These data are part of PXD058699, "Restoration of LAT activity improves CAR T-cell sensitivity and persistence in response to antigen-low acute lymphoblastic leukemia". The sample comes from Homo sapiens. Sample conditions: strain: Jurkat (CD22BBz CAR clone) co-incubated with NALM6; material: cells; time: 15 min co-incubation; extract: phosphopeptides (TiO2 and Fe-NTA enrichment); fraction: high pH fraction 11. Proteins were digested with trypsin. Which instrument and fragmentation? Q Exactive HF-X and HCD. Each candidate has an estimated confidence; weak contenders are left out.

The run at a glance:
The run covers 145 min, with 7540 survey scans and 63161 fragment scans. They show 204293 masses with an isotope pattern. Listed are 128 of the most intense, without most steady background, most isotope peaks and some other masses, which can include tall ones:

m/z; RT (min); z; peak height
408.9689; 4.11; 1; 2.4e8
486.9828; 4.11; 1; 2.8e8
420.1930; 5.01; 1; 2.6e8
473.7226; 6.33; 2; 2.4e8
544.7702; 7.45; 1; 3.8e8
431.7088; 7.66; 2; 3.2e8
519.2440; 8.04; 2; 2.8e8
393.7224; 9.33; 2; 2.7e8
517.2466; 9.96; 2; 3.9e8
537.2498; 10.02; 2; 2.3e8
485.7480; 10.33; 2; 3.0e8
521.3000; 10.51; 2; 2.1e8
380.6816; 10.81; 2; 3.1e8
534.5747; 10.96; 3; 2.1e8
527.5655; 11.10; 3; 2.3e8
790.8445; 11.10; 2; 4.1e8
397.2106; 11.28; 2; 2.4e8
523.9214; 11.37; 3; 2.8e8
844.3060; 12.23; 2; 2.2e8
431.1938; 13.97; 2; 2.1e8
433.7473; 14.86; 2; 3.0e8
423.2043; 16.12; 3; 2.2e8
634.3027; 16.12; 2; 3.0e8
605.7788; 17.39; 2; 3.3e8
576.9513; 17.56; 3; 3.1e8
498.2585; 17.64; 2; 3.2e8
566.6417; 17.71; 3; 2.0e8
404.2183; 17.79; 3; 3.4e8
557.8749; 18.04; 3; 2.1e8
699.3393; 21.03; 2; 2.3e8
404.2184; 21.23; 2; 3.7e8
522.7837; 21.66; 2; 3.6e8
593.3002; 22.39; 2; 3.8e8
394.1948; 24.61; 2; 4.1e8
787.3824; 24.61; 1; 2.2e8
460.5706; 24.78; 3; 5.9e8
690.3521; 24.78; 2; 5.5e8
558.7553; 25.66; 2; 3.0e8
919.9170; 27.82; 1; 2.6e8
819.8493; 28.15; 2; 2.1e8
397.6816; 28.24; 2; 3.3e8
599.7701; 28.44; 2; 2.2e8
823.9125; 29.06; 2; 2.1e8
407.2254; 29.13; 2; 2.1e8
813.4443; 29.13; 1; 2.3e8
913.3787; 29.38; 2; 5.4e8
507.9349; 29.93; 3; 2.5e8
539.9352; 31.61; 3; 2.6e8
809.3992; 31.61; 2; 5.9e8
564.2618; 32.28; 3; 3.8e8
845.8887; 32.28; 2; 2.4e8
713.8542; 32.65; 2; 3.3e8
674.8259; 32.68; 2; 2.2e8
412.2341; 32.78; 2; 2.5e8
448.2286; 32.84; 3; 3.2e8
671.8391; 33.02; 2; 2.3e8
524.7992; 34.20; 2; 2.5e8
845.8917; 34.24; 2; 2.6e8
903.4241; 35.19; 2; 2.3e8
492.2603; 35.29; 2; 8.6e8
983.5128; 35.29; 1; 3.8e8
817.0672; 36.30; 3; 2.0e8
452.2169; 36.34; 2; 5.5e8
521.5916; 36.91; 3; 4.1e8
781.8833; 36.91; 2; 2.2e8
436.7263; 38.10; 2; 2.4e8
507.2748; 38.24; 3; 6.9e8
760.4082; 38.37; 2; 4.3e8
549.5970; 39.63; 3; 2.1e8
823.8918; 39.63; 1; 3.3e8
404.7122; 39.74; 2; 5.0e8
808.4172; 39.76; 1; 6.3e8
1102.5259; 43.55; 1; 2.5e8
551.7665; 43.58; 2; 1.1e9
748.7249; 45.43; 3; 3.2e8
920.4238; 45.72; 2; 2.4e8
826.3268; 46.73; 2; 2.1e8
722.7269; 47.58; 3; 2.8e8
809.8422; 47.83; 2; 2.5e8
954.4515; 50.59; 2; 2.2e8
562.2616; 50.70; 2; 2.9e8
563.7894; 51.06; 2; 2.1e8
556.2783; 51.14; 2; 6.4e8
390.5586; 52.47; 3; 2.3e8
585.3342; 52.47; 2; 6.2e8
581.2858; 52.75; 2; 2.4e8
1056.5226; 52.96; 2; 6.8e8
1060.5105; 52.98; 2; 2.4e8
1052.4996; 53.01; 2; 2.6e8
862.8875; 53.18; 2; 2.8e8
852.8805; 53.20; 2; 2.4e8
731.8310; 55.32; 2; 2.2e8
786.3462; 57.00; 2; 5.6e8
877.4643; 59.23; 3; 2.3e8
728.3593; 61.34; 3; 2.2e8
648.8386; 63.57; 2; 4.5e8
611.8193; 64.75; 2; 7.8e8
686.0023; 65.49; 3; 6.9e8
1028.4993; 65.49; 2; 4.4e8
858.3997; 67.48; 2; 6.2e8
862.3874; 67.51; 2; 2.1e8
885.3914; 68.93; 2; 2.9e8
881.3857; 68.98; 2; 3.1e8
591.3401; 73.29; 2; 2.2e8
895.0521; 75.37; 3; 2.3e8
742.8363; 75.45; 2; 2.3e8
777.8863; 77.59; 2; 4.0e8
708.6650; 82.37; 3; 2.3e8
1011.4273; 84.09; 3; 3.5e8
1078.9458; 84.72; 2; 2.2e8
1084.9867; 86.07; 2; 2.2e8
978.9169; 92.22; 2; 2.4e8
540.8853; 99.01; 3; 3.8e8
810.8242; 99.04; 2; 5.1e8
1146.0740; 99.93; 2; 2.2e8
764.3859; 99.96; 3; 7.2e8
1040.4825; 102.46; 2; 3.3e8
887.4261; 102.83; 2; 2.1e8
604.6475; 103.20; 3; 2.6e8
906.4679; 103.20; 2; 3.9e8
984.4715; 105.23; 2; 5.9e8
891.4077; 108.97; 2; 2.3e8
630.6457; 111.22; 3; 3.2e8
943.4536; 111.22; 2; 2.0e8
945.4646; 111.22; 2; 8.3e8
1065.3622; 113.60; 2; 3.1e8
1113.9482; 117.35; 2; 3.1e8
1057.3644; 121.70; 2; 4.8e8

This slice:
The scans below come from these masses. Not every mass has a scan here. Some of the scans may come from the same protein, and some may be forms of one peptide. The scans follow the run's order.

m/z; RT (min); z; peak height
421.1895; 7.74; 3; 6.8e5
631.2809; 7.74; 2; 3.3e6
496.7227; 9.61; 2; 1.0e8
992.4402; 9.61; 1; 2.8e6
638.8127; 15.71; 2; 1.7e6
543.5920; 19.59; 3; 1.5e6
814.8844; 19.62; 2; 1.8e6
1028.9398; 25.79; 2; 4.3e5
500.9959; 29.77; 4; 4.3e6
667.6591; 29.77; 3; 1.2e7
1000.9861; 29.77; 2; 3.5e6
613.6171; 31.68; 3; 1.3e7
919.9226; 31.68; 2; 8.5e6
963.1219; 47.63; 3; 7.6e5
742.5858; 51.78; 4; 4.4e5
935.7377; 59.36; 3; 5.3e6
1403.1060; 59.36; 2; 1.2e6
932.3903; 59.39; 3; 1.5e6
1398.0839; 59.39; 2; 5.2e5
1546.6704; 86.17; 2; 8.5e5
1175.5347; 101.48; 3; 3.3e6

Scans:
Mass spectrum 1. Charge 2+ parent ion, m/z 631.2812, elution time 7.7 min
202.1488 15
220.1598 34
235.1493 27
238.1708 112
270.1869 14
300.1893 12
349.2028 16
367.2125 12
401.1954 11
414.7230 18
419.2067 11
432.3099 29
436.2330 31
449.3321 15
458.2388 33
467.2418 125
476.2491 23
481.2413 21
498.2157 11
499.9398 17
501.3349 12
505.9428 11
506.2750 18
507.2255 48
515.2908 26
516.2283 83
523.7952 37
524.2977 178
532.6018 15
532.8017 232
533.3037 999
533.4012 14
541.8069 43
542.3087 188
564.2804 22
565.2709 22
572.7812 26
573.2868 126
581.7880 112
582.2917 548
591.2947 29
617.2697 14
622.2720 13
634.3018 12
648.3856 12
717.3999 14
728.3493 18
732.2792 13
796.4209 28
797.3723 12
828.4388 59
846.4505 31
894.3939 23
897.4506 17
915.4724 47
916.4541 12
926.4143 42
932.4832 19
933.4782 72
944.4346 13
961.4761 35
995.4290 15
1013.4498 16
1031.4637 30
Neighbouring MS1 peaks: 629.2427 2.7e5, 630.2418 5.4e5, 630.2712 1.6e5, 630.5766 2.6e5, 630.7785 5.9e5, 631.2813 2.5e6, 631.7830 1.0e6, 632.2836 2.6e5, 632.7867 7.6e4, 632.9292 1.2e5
Peak identities: 238.1708: y2 +SK[Label:2H(4)] | 367.2125: y3 +E | 270.1869: b2 +K[Label:2H(4)]H | 432.3099: b3 +R[Label:13C(6)] | 728.3493: b5 +S[Phospho]E | 220.1598: y2-H2O | 349.2028: y3-H2O | 436.2330: y4-H3PO4 | 732.2792: y6-H3PO4 | 894.3939: y7-H3PO4 | 1031.4637: y8-H3PO4 | 516.2283: y8-H3PO4^2 | 501.3349: b4-H3PO4 | 797.3723: b6-H3PO4 | 926.4143: b7-H3PO4 | 1013.4498: b8-H3PO4 | 507.2255: b8-H3PO4^2 | 582.2917: parent-H3PO4^2 | 622.2720: parent-H2O^2
Assignment: K[Label:2H(4)]HR[Label:13C(6)]S[Phospho]ES[Phospho]ESK[Label:2H(4)] [85%]; else K[Label:2H(4)]HR[Label:13C(6)]S[Phospho]ESES[Phospho]K[Label:2H(4)] [15%]

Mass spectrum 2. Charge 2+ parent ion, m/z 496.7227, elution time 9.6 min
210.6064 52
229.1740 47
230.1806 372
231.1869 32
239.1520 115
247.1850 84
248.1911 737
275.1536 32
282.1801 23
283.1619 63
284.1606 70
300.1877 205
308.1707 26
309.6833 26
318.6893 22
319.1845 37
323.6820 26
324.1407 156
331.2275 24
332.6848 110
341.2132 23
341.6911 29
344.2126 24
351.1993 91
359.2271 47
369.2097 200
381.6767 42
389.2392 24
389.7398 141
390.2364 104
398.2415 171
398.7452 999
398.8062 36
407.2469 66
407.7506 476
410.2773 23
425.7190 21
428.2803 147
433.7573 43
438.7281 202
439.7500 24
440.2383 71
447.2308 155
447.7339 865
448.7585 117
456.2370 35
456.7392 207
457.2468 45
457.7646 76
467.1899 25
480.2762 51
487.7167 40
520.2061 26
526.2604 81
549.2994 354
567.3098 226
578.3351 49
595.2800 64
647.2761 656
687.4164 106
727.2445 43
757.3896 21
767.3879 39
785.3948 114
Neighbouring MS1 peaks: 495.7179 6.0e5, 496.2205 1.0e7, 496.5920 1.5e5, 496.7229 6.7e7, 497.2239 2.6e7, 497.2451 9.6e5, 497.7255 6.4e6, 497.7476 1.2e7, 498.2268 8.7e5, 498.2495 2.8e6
Peak identities: 248.1911: y2 +PK[Label:2H(4)] | 526.2604: y4 +PT[Phospho] | 300.1877: b2 +HR[Label:13C(6)] | 467.1899: b3 +S[Phospho] | 230.1806: y2-H2O | 331.2275: y3-H3PO4 | 428.2803: y4-H3PO4 | 595.2800: y5-H3PO4 | 757.3896: y6-H3PO4 | 282.1801: b2-H2O | 283.1619: b2-NH3 | 369.2097: b3-H3PO4 | 647.2761: b5-H3PO4 | 727.2445: b5-H2O | 324.1407: b5-H3PO4^2 | 447.7339: parent-H3PO4^2 | 487.7167: parent-H2O^2
Assignment: HR[Label:13C(6)]S[Phospho]PT[Phospho]PK[Label:2H(4)] [99%]

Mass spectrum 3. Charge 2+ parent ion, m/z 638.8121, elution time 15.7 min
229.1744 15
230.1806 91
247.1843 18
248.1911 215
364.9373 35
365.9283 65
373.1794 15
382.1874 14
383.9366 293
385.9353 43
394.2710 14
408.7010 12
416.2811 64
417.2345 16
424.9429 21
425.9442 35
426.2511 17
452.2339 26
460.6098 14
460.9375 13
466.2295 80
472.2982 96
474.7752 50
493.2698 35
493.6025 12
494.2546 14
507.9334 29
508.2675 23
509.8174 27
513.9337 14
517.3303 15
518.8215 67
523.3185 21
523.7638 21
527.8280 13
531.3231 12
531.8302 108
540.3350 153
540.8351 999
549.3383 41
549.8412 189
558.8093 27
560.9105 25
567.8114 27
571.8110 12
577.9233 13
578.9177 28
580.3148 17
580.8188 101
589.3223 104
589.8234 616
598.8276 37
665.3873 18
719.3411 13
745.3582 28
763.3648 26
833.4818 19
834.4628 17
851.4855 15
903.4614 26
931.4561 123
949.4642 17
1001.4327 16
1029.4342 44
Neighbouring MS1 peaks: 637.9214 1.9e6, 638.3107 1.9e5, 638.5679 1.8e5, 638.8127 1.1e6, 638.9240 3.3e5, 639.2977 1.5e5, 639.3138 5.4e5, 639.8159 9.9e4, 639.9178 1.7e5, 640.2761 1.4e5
Peak identities: 248.1911: y2 +PK[Label:2H(4)] | 416.2811: y4 +PA | 517.3303: y5 +T | 1029.4342: b8 | 230.1806: y2-H2O | 394.2710: b3-H3PO4 | 763.3648: b6-H3PO4 | 382.1874: b6-H3PO4^2 | 931.4561: b8-H3PO4 | 466.2295: b8-H3PO4^2 | 1001.4327: a8 | 589.8234: parent-H3PO4^2
Assignment: R[Label:13C(6)]S[Phospho]R[Label:13C(6)]S[Phospho]TTPAPK[Label:2H(4)] [35%]; else R[Label:13C(6)]S[Phospho]R[Label:13C(6)]ST[Phospho]TPAPK[Label:2H(4)] [15%]; else R[Label:13C(6)]S[Phospho]R[Label:13C(6)]STT[Phospho]PAPK[Label:2H(4)] [10%]

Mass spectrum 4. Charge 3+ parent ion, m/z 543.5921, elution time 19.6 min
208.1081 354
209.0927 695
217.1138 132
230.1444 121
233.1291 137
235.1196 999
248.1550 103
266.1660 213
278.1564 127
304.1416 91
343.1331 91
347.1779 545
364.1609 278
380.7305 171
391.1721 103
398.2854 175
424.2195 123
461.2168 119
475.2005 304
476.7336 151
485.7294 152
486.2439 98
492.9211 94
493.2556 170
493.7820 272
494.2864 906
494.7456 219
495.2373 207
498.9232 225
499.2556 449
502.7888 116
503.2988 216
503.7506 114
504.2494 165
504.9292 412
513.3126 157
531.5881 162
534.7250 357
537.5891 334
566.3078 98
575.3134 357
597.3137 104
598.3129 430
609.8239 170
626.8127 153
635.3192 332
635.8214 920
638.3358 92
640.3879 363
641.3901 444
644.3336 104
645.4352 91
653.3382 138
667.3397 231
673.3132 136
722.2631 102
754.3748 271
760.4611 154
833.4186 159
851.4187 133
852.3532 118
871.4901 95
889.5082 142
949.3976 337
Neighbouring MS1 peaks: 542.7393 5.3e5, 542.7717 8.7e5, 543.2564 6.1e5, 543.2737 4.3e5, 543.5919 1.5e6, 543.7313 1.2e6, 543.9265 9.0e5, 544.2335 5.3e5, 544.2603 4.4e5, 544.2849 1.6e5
Peak identities: 266.1660: y2 +DK[Label:2H(4)] | 398.2854: y3 +K[Label:2H(4)] | 513.3126: y4 +D | 645.4352: y5 +K[Label:2H(4)] | 760.4611: y6 +D | 380.7305: y6^2 | 889.5082: y7 +E | 575.3134: y9^2 +PY | 248.1550: y2-H2O | 871.4901: y7-H2O | 566.3078: y9-H2O^2 | 609.8239: y10-H3PO4^2 | 653.3382: y11-H3PO4^2 | 208.1081: b2-H2O | 209.0927: b2-NH3 | 722.2631: b6-H2O | 537.5891: parent-H2O^3
Assignment: QPSS[Phospho]PYEDK[Label:2H(4)]DK[Label:2H(4)]DK[Label:2H(4)] [95%]

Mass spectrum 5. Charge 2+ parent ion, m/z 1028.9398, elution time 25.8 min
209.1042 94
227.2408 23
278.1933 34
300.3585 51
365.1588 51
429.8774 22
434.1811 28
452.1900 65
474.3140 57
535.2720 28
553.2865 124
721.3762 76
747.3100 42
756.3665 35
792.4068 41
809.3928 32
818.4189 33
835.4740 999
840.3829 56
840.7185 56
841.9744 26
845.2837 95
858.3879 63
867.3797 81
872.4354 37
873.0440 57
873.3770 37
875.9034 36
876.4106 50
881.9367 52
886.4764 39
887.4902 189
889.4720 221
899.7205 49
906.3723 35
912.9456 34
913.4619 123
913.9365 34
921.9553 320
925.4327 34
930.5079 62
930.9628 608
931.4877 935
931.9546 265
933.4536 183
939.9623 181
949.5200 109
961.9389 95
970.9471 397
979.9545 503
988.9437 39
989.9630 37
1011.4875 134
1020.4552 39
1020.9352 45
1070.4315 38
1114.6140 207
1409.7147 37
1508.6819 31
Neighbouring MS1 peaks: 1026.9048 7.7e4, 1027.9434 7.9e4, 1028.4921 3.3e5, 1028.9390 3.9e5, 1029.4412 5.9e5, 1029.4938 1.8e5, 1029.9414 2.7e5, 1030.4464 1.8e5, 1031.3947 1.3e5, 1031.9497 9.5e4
Peak identities: 553.2865: y5 | 721.3762: y7 +PA | 792.4068: y8 +A | 889.4720: y9 +P | 1114.6140: y11 +PK | 209.1042: b2 +HA | 535.2720: y5-H2O | 872.4354: y9-NH3 | 875.9034: y17-H3PO4^2 | 365.1588: b4-H3PO4 | 452.1900: b5-H3PO4 | 845.2837: b8-H3PO4 | 1070.4315: b10-H3PO4 | 979.9545: parent-H3PO4^2 | 876.4106: y17-H3PO4^2 iso1
Assignment: HASS[Phospho]SPES[Phospho]PKPAPAPGSHR [35%]; else HASSS[Phospho]PES[Phospho]PKPAPAPGSHR [30%]; else HAS[Phospho]SSPES[Phospho]PKPAPAPGSHR [25%]

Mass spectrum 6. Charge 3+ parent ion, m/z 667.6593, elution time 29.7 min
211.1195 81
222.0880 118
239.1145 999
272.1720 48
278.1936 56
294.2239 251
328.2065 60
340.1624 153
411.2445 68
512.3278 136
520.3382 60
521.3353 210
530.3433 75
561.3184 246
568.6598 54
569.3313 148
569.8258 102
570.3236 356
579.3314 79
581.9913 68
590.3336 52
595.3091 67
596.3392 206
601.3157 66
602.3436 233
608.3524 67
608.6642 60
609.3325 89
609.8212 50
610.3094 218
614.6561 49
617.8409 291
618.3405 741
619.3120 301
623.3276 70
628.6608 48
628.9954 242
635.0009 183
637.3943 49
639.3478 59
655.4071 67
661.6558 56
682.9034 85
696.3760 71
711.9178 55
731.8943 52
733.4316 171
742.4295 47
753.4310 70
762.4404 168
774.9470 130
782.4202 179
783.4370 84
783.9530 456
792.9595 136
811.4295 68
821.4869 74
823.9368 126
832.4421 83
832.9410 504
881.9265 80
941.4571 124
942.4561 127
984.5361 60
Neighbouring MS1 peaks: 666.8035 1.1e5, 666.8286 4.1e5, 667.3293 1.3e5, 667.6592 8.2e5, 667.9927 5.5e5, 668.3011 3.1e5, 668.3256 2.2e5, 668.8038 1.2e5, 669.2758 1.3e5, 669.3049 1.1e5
Peak identities: 655.4071: y6 | 328.2065: y6^2 | 881.9265: y16^2 | 239.1145: b2 +TH | 340.1624: b3 +T | 696.3760: b7 | 637.3943: y6-H2O | 821.4869: y8-H3PO4 | 411.2445: y8-H3PO4^2 | 731.8943: y14-H3PO4^2 | 782.4202: y15-H3PO4^2 | 832.9410: y16-H3PO4^2 | 941.4571: y17-H2O^2 | 984.5361: b10-H3PO4 | 211.1195: a2 | 635.0009: parent-H3PO4^3 | 661.6558: parent-H2O^3
Assignment: THTTALAGR[Label:13C(6)]S[Phospho]PS[Phospho]PASGR[Label:13C(6)]R[Label:13C(6)] [85%]

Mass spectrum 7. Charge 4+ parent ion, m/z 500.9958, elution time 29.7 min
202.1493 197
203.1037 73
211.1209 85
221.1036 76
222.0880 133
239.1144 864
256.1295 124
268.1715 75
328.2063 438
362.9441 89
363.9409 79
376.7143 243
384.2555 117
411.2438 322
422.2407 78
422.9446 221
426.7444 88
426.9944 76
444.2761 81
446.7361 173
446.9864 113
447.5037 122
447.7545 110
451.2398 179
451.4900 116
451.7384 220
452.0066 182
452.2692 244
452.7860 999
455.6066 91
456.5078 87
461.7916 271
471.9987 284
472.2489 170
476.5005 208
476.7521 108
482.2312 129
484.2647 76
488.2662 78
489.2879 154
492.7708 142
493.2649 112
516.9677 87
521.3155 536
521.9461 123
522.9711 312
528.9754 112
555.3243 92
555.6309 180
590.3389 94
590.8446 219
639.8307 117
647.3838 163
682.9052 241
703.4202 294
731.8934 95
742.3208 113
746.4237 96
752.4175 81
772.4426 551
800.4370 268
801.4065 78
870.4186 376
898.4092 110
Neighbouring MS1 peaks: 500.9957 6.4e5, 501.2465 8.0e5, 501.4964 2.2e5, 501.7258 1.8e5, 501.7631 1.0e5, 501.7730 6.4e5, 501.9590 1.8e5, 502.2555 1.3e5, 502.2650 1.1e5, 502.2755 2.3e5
Peak identities: 328.2063: y6^2 | 239.1144: b2 +TH | 411.2438: y8-H3PO4^2 | 639.8307: y12-H3PO4^2 | 731.8934: y14-H3PO4^2 | 221.1036: b2-H2O | 492.7708: b10-H3PO4^2 | 211.1209: a2 | 476.5005: parent-H3PO4^4 | 476.7521: parent-H3PO4^4 iso1
Assignment: THTTALAGR[Label:13C(6)]S[Phospho]PS[Phospho]PASGR[Label:13C(6)]R[Label:13C(6)] [85%]

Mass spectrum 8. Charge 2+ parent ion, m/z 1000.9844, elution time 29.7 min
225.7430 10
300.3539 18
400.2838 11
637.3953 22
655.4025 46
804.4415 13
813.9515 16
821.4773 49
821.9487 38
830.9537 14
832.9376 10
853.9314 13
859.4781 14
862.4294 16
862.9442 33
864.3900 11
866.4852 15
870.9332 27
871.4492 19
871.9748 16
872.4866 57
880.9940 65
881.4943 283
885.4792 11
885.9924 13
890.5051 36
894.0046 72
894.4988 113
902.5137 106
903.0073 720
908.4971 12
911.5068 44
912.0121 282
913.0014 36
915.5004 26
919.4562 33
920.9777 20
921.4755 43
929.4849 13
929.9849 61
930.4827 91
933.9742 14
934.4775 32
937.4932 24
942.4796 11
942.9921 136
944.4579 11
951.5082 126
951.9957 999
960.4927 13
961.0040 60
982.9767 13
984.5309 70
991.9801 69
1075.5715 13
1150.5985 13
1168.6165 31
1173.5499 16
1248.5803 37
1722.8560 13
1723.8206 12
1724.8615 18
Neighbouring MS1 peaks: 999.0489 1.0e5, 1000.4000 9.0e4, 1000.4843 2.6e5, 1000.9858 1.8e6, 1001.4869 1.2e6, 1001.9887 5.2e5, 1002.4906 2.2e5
Peak identities: 400.2838: y3 +GR[Label:13C(6)]R[Label:13C(6)] | 655.4025: y6 +PAS | 919.4562: y8 +PS[Phospho] | 1248.5803: y10 +R[Label:13C(6)]S[Phospho] | 915.5004: b9 | 637.3953: y6-H2O | 821.4773: y8-H3PO4 | 1150.5985: y10-H3PO4 | 832.9376: y16-H3PO4^2 | 984.5309: b10-H3PO4 | 1722.8560: b17-H3PO4 | 951.9957: parent-H3PO4^2 | 991.9801: parent-H2O^2
Assignment: THTTALAGR[Label:13C(6)]S[Phospho]PS[Phospho]PASGR[Label:13C(6)]R[Label:13C(6)] [60%]; else THTTALAGR[Label:13C(6)]S[Phospho]PSPAS[Phospho]GR[Label:13C(6)]R[Label:13C(6)] [15%]; else T[Phospho]HTTALAGR[Label:13C(6)]SPS[Phospho]PASGR[Label:13C(6)]R[Label:13C(6)] [5%]; else THT[Phospho]TALAGR[Label:13C(6)]SPS[Phospho]PASGR[Label:13C(6)]R[Label:13C(6)] [5%]

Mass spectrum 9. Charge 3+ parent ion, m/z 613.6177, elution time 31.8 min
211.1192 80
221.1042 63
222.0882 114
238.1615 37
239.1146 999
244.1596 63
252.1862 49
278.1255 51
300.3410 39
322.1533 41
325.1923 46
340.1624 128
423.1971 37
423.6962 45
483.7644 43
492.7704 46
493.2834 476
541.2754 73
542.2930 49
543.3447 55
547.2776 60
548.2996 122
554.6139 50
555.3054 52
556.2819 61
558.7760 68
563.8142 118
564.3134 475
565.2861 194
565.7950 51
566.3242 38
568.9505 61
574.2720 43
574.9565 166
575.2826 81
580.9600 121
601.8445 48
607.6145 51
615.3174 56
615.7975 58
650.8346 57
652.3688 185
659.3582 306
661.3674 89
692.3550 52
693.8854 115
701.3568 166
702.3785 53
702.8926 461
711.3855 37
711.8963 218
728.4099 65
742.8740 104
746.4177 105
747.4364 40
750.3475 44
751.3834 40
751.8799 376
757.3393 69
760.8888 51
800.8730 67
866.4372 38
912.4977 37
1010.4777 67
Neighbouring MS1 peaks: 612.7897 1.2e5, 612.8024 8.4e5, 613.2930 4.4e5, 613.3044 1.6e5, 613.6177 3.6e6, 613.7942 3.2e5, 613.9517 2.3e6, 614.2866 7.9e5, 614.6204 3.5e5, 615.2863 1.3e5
Against scan 6, the neutral mass is about 162.12 Da lighter. Recurring here: scan 6's b2 and b3. Shifted by that mass, divided by the ion's charge: scan 6's y6 to 493.2834 (y5 here), y16^2 to 800.8730 (y15^2 here).
Peak identities: 238.1615: y2 +GR[Label:13C(6)] | 325.1923: y3 +S | 493.2834: y5 +PA | 757.3393: y7 +PS[Phospho] | 750.3475: y14^2 | 800.8730: y15^2 +T | 239.1146: b2 +TH | 340.1624: b3 +T | 659.3582: y7-H3PO4 | 558.7760: y11-H3PO4^2 | 615.3174: y12-H3PO4^2 | 650.8346: y13-H3PO4^2 | 701.3568: y14-H3PO4^2 | 751.8799: y15-H3PO4^2 | 322.1533: b3-H2O | 423.1971: b4-H2O | 492.7704: b10-H3PO4^2 | 211.1192: a2 | 580.9600: parent-H3PO4^3 | 607.6145: parent-H2O^3
Assignment: THTTALAGR[Label:13C(6)]S[Phospho]PS[Phospho]PASGR[Label:13C(6)] [99%]

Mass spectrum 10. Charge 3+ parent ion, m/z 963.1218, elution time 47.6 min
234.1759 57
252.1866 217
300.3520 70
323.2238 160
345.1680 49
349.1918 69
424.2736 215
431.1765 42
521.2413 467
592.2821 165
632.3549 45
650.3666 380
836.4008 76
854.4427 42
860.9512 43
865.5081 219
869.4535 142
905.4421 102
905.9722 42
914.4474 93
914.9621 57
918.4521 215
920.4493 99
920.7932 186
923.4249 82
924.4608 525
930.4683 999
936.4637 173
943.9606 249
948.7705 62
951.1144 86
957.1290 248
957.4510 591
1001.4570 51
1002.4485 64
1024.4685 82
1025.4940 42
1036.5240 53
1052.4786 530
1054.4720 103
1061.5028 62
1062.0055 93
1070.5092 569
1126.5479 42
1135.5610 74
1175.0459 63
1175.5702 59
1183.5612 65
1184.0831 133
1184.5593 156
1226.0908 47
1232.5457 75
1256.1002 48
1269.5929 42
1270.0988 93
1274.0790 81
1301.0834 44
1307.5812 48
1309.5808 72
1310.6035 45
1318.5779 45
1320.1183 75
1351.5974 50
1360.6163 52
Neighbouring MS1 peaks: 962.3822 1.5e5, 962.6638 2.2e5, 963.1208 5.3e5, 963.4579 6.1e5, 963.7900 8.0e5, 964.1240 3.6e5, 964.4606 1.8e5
Peak identities: 252.1866: y2 +TK[Label:2H(4)] | 323.2238: y3 +A | 424.2736: y4 +T | 650.3666: y6 +PE | 1001.4570: y9 +PSS[Phospho] | 918.4521: y17^2 | 1270.0988: y24^2 | 349.1918: b3 +R[Label:13C(6)]GE | 521.2413: b5 +GD | 592.2821: b6 +A | 345.1680: b7^2 +P | 836.4008: b8 +F | 923.4249: b9 +S | 1052.4786: b10 +E | 1307.5812: b13 +PGT | 943.9606: b18^2 | 1232.5457: b23^2 | 1318.5779: b25^2 +TA | 234.1759: y2-H2O | 632.3549: y6-H2O | 869.4535: y17-H3PO4^2 | 1175.0459: y22-H2O^2 | 1070.5092: b21-H3PO4^2 | 1183.5612: b23-H3PO4^2 | 1274.0790: b24-H2O^2 | 1269.5929: b25-H3PO4^2 | 1309.5808: b25-H2O^2 | 1320.1183: b26-H3PO4^2 | 1360.6163: b26-NH3^2 | 930.4683: parent-H3PO4^3 | 957.1290: parent-H2O^3 | 957.4510: parent-NH3^3
Assignment: R[Label:13C(6)]GEGDAPFSEPGTTSTQR[Label:13C(6)]PSS[Phospho]PETATK[Label:2H(4)] [90%]; else R[Label:13C(6)]GEGDAPFSEPGTTSTQR[Label:13C(6)]PS[Phospho]SPETATK[Label:2H(4)] [5%]

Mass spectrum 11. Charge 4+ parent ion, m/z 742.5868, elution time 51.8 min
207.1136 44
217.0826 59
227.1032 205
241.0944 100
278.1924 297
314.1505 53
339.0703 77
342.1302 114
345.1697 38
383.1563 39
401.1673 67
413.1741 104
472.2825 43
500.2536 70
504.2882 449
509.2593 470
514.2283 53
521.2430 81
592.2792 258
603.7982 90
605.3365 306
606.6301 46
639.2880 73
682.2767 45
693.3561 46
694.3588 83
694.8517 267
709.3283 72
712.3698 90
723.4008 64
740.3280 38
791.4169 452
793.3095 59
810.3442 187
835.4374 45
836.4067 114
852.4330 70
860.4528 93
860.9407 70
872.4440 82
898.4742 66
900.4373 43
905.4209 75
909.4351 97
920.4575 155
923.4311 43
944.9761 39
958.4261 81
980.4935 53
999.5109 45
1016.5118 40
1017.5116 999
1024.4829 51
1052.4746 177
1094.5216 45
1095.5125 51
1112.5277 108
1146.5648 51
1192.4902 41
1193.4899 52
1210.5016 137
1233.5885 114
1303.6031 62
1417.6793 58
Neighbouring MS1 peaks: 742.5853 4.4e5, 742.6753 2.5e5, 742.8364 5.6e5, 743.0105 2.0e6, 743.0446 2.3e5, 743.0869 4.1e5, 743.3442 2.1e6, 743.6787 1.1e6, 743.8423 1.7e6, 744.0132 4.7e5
Peak identities: 958.4261: y17^2 | 639.2880: y17^3 | 521.2430: b5 | 592.2792: b6 +A | 345.1697: b7^2 +P | 836.4067: b8 +F | 923.4311: b9 +S | 1052.4746: b10 +E | 909.4351: y17-H3PO4^2 | 905.4209: b9-H2O | 1024.4829: a10
Assignment: R[Label:13C(6)]GEGDAPFSEPGTTSTQR[Label:13C(6)]PS[Phospho]S[Phospho]PETATK[Label:2H(4)] [10%]; else R[Label:13C(6)]GEGDAPFSEPGTTS[Phospho]TQR[Label:13C(6)]PSS[Phospho]PETATK[Label:2H(4)] [5%]; else R[Label:13C(6)]GEGDAPFSEPGTTSTQR[Label:13C(6)]PSS[Phospho]PET[Phospho]ATK[Label:2H(4)] [5%]; else R[Label:13C(6)]GEGDAPFSEPGTTSTQR[Label:13C(6)]PSS[Phospho]PETAT[Phospho]K[Label:2H(4)] [5%]

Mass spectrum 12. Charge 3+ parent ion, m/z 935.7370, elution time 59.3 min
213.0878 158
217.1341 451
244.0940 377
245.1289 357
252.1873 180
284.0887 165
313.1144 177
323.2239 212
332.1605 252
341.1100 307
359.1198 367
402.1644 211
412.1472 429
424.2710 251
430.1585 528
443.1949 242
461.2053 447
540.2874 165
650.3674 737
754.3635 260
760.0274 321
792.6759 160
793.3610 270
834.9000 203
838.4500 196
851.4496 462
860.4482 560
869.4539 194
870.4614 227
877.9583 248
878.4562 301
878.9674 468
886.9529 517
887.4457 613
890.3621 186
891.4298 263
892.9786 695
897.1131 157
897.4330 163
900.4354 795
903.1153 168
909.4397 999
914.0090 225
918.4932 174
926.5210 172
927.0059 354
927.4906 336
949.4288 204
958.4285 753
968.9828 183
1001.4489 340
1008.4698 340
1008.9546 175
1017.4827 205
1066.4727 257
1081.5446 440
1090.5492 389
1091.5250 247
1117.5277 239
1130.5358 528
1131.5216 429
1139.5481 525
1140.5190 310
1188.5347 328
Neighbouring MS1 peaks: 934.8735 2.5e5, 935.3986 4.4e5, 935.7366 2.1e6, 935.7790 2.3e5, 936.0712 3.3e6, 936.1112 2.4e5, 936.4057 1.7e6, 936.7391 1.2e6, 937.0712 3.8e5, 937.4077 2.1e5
Peak identities: 252.1873: y2 +TK[Label:2H(4)] | 323.2239: y3 +A | 424.2710: y4 +T | 650.3674: y6 +PE | 1001.4489: y9 +PSS[Phospho] | 958.4285: y17^2 | 1066.4727: y19^2 +SE | 1188.5347: y21^2 +PF | 244.0940: b3 +GEG | 359.1198: b4 +D | 430.1585: b5 +A | 890.3621: b9 | 909.4397: y17-H3PO4^2 | 949.4288: y17-H2O^2 | 1017.4827: y19-H3PO4^2 | 1139.5481: y21-H3PO4^2 | 341.1100: b4-H2O | 412.1472: b5-H2O | 402.1644: a5 | 332.1605: int(PFS) | 461.2053: int(PFSE)
Assignment: GEGDAPFSEPGTTS[Phospho]TQR[Label:13C(6)]PSS[Phospho]PETATK[Label:2H(4)] [25%]; else GEGDAPFSEPGTT[Phospho]STQR[Label:13C(6)]PSS[Phospho]PETATK[Label:2H(4)] [15%]; else GEGDAPFSEPGTTST[Phospho]QR[Label:13C(6)]PSS[Phospho]PETATK[Label:2H(4)] [15%]; else GEGDAPFSEPGT[Phospho]TSTQR[Label:13C(6)]PSS[Phospho]PETATK[Label:2H(4)] [10%]

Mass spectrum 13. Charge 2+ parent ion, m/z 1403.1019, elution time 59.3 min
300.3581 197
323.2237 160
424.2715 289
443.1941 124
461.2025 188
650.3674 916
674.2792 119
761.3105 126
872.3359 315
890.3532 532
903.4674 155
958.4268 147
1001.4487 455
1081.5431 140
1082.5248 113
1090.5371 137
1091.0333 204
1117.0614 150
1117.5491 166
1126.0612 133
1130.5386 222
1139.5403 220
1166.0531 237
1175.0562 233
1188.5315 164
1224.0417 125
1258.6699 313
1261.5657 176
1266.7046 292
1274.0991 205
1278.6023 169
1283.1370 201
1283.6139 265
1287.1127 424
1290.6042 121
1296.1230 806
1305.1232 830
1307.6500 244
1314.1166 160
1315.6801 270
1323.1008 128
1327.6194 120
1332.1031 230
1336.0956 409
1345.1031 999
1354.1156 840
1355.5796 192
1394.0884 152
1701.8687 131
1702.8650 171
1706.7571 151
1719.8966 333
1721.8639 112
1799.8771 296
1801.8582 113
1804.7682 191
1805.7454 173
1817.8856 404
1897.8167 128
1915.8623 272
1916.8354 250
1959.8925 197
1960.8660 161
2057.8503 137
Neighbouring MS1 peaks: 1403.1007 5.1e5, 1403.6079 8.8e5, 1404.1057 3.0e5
Peak identities: 323.2237: y3 +ATK[Label:2H(4)] | 424.2715: y4 +T | 650.3674: y6 +PE | 1001.4487: y9 +PSS[Phospho] | 1915.8623: y17 | 958.4268: y17^2 | 1188.5315: y21^2 | 1224.0417: y22^2 +A | 674.2792: b7 | 761.3105: b8 +S | 890.3532: b9 +E | 1804.7682: b17 | 903.4674: y9-H3PO4 | 1817.8856: y17-H3PO4 | 1139.5403: y21-H3PO4^2 | 1175.0562: y22-H3PO4^2 | 872.3359: b9-H2O | 2057.8503: b20-H3PO4 | 1354.1156: parent-H3PO4^2 | 1394.0884: parent-H2O^2 | 461.2025: int(PFSE)
Assignment: GEGDAPFSEPGTTS[Phospho]TQR[Label:13C(6)]PSS[Phospho]PETATK[Label:2H(4)] [30%]; else GEGDAPFSEPGTTST[Phospho]QR[Label:13C(6)]PSS[Phospho]PETATK[Label:2H(4)] [25%]; else GEGDAPFSEPGT[Phospho]TSTQR[Label:13C(6)]PSS[Phospho]PETATK[Label:2H(4)] [15%]; else GEGDAPFSEPGTT[Phospho]STQR[Label:13C(6)]PSS[Phospho]PETATK[Label:2H(4)] [15%]

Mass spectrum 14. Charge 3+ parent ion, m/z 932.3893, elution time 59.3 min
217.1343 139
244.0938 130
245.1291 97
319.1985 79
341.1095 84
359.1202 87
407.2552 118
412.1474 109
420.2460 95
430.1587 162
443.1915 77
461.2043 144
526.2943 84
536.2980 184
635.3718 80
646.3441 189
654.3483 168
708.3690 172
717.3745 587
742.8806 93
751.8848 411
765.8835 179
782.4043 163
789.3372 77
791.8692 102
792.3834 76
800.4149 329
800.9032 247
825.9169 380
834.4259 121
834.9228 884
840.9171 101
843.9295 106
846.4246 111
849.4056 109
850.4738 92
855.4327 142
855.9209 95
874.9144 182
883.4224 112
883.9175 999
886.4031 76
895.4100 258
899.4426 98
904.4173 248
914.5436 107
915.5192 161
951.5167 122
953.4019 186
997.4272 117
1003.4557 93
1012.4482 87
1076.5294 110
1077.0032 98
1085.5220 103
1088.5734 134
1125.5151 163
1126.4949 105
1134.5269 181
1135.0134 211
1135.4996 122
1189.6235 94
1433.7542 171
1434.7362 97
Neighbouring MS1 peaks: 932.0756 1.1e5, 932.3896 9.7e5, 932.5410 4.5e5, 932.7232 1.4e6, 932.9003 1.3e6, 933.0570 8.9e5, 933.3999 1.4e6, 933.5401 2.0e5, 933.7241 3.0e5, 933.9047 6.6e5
Peak identities: 319.1985: y3 +ATK | 420.2460: y4 +T | 646.3441: y6 +PE | 997.4272: y9 +PSS[Phospho] | 953.4019: y17^2 | 244.0938: b3 +GEG | 359.1202: b4 +D | 430.1587: b5 +A | 899.4426: y9-H3PO4 | 904.4173: y17-H3PO4^2 | 1012.4482: y19-H3PO4^2 | 341.1095: b4-H2O | 412.1474: b5-H2O
Assignment: GEGDAPFSEPGTTS[Phospho]TQRPSS[Phospho]PETATK [30%]; else GEGDAPFSEPGTT[Phospho]STQRPSS[Phospho]PETATK [15%]; else GEGDAPFSEPGTTST[Phospho]QRPSS[Phospho]PETATK [15%]; else GEGDAPFSEPGT[Phospho]TSTQRPSS[Phospho]PETATK [10%]

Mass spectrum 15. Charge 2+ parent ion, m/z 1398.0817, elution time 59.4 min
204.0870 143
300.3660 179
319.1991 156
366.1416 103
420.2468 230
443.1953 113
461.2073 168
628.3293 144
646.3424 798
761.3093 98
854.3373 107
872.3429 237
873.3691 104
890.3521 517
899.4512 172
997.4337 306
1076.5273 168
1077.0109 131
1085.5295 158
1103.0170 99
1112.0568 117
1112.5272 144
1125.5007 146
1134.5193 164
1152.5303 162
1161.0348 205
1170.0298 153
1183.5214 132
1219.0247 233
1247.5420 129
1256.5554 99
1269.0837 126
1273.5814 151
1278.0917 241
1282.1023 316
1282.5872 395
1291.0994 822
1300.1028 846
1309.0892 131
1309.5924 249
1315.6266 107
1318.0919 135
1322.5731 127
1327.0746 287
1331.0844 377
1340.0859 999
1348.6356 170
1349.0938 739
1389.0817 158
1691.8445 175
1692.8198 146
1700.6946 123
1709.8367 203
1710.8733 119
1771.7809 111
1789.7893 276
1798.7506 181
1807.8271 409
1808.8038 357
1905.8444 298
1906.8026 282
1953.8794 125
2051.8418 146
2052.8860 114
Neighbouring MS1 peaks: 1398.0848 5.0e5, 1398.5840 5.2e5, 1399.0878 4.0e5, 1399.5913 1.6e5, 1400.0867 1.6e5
Peak identities: 319.1991: y3 +ATK | 420.2468: y4 +T | 646.3424: y6 +PE | 997.4337: y9 +PSS[Phospho] | 1183.5214: y21^2 | 1219.0247: y22^2 +A | 761.3093: b8 | 890.3521: b9 +E | 1798.7506: b17 | 628.3293: y6-H2O | 899.4512: y9-H3PO4 | 1807.8271: y17-H3PO4 | 1134.5193: y21-H3PO4^2 | 1170.0298: y22-H3PO4^2 | 872.3429: b9-H2O | 2051.8418: b20-H3PO4 | 1349.0938: parent-H3PO4^2 | 1389.0817: parent-H2O^2 | 461.2073: int(PFSE)
Assignment: GEGDAPFSEPGTTS[Phospho]TQRPSS[Phospho]PETATK [30%]; else GEGDAPFSEPGTTST[Phospho]QRPSS[Phospho]PETATK [25%]; else GEGDAPFSEPGT[Phospho]TSTQRPSS[Phospho]PETATK [15%]; else GEGDAPFSEPGTT[Phospho]STQRPSS[Phospho]PETATK [15%]

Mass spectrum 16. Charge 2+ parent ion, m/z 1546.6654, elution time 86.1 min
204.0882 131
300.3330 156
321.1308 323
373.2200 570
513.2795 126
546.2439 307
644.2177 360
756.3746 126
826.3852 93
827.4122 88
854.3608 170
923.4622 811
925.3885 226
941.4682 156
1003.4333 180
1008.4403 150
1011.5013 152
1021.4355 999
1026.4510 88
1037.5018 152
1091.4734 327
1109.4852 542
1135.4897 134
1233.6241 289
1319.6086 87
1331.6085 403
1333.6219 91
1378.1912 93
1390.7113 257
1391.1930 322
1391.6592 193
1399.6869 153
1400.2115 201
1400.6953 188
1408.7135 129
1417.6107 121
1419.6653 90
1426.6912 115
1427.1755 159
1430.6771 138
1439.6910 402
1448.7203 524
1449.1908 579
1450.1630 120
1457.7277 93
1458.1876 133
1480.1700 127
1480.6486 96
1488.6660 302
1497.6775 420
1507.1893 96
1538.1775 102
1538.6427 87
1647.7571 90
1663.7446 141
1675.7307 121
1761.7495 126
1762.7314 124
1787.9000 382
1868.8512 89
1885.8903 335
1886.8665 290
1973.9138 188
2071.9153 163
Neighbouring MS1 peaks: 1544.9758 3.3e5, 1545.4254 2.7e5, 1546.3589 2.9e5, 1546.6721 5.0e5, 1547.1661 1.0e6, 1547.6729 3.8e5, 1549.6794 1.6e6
Peak identities: 373.2200: y3 +PTR | 1021.4355: y9 | 1135.4897: y10 +N | 1331.6085: y12 +PV | 1675.7307: y15 +SQE | 1885.8903: y17 +PL | 644.2177: b6 | 854.3608: b8 +PL | 925.3885: b9 +A | 1026.4510: b10 +T | 1417.6107: b13 +T[Phospho]PL | 1761.7495: b16 +SQE | 2071.9153: b19 +PVN | 513.2795: y5-H3PO4 | 923.4622: y9-H3PO4 | 1003.4333: y9-H2O | 1037.5018: y10-H3PO4 | 1233.6241: y12-H3PO4 | 1787.9000: y17-H3PO4 | 1868.8512: y17-NH3 | 321.1308: b4-H3PO4 | 546.2439: b6-H3PO4 | 756.3746: b8-H3PO4 | 827.4122: b9-H3PO4 | 1008.4403: b10-H2O | 1109.4852: b11-H3PO4 | 1319.6086: b13-H3PO4 | 1663.7446: b16-H3PO4 | 1973.9138: b19-H3PO4 | 1497.6775: parent-H3PO4^2 | 1538.1775: parent-NH3^2
Assignment: HGGS[Phospho]PQPLATT[Phospho]PLSQEPVNPPSEAS[Phospho]PTR [85%]

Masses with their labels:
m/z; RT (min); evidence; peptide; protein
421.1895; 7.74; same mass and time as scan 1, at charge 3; K[Label:2H(4)]HR[Label:13C(6)]S[Phospho]ES[Phospho]ESK[Label:2H(4)] (site uncertain); SRRM2
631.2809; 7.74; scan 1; K[Label:2H(4)]HR[Label:13C(6)]S[Phospho]ES[Phospho]ESK[Label:2H(4)] (site uncertain); SRRM2
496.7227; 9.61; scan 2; HR[Label:13C(6)]S[Phospho]PT[Phospho]PK[Label:2H(4)]; SRRM2
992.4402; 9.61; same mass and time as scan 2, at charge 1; HR[Label:13C(6)]S[Phospho]PT[Phospho]PK[Label:2H(4)]; SRRM2
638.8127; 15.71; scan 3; R[Label:13C(6)]S[Phospho]R[Label:13C(6)]S[Phospho]TTPAPK[Label:2H(4)] (only a guess); SRRM2, if the peptide is right
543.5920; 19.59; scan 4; QPSS[Phospho]PYEDK[Label:2H(4)]DK[Label:2H(4)]DK[Label:2H(4)]; SRRM2
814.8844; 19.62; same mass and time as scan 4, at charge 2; QPSS[Phospho]PYEDK[Label:2H(4)]DK[Label:2H(4)]DK[Label:2H(4)]; SRRM2
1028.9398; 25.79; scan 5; HASS[Phospho]SPES[Phospho]PKPAPAPGSHR (site uncertain); SRRM2
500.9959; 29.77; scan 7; THTTALAGR[Label:13C(6)]S[Phospho]PS[Phospho]PASGR[Label:13C(6)]R[Label:13C(6)]; SRRM2
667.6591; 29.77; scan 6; THTTALAGR[Label:13C(6)]S[Phospho]PS[Phospho]PASGR[Label:13C(6)]R[Label:13C(6)]; SRRM2
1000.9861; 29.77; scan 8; THTTALAGR[Label:13C(6)]S[Phospho]PS[Phospho]PASGR[Label:13C(6)]R[Label:13C(6)] (site uncertain); SRRM2
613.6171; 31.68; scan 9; THTTALAGR[Label:13C(6)]S[Phospho]PS[Phospho]PASGR[Label:13C(6)]; SRRM2
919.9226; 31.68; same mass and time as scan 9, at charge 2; THTTALAGR[Label:13C(6)]S[Phospho]PS[Phospho]PASGR[Label:13C(6)]; SRRM2
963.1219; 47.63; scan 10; R[Label:13C(6)]GEGDAPFSEPGTTSTQR[Label:13C(6)]PSS[Phospho]PETATK[Label:2H(4)] (site uncertain); SRRM2
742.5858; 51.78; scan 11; R[Label:13C(6)]GEGDAPFSEPGTTSTQR[Label:13C(6)]PS[Phospho]S[Phospho]PETATK[Label:2H(4)] (only a guess); SRRM2, if the peptide is right
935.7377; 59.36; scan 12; GEGDAPFSEPGTTS[Phospho]TQR[Label:13C(6)]PSS[Phospho]PETATK[Label:2H(4)] (only a guess); SRRM2, if the peptide is right
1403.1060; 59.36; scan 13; GEGDAPFSEPGTTS[Phospho]TQR[Label:13C(6)]PSS[Phospho]PETATK[Label:2H(4)] (site uncertain); SRRM2
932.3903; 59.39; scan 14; GEGDAPFSEPGTTS[Phospho]TQRPSS[Phospho]PETATK (only a guess); SRRM2, if the peptide is right
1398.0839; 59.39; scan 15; GEGDAPFSEPGTTS[Phospho]TQRPSS[Phospho]PETATK (site uncertain); SRRM2
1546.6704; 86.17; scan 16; HGGS[Phospho]PQPLATT[Phospho]PLSQEPVNPPSEAS[Phospho]PTR; SRRM2
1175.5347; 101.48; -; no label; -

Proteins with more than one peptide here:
- Scans 1, 2, 4, 5, 6, 7, 8, 9, 10, 13, 15 and 16: 9 peptides of Serine/arginine repetitive matrix protein 2 (SRRM2, Q9UQ35). These scans cover residues 217-225, 229-235, 286-342, 374-401 and 433-451 of its 2752 residues. Scans 3, 11, 12 and 14 may belong here too.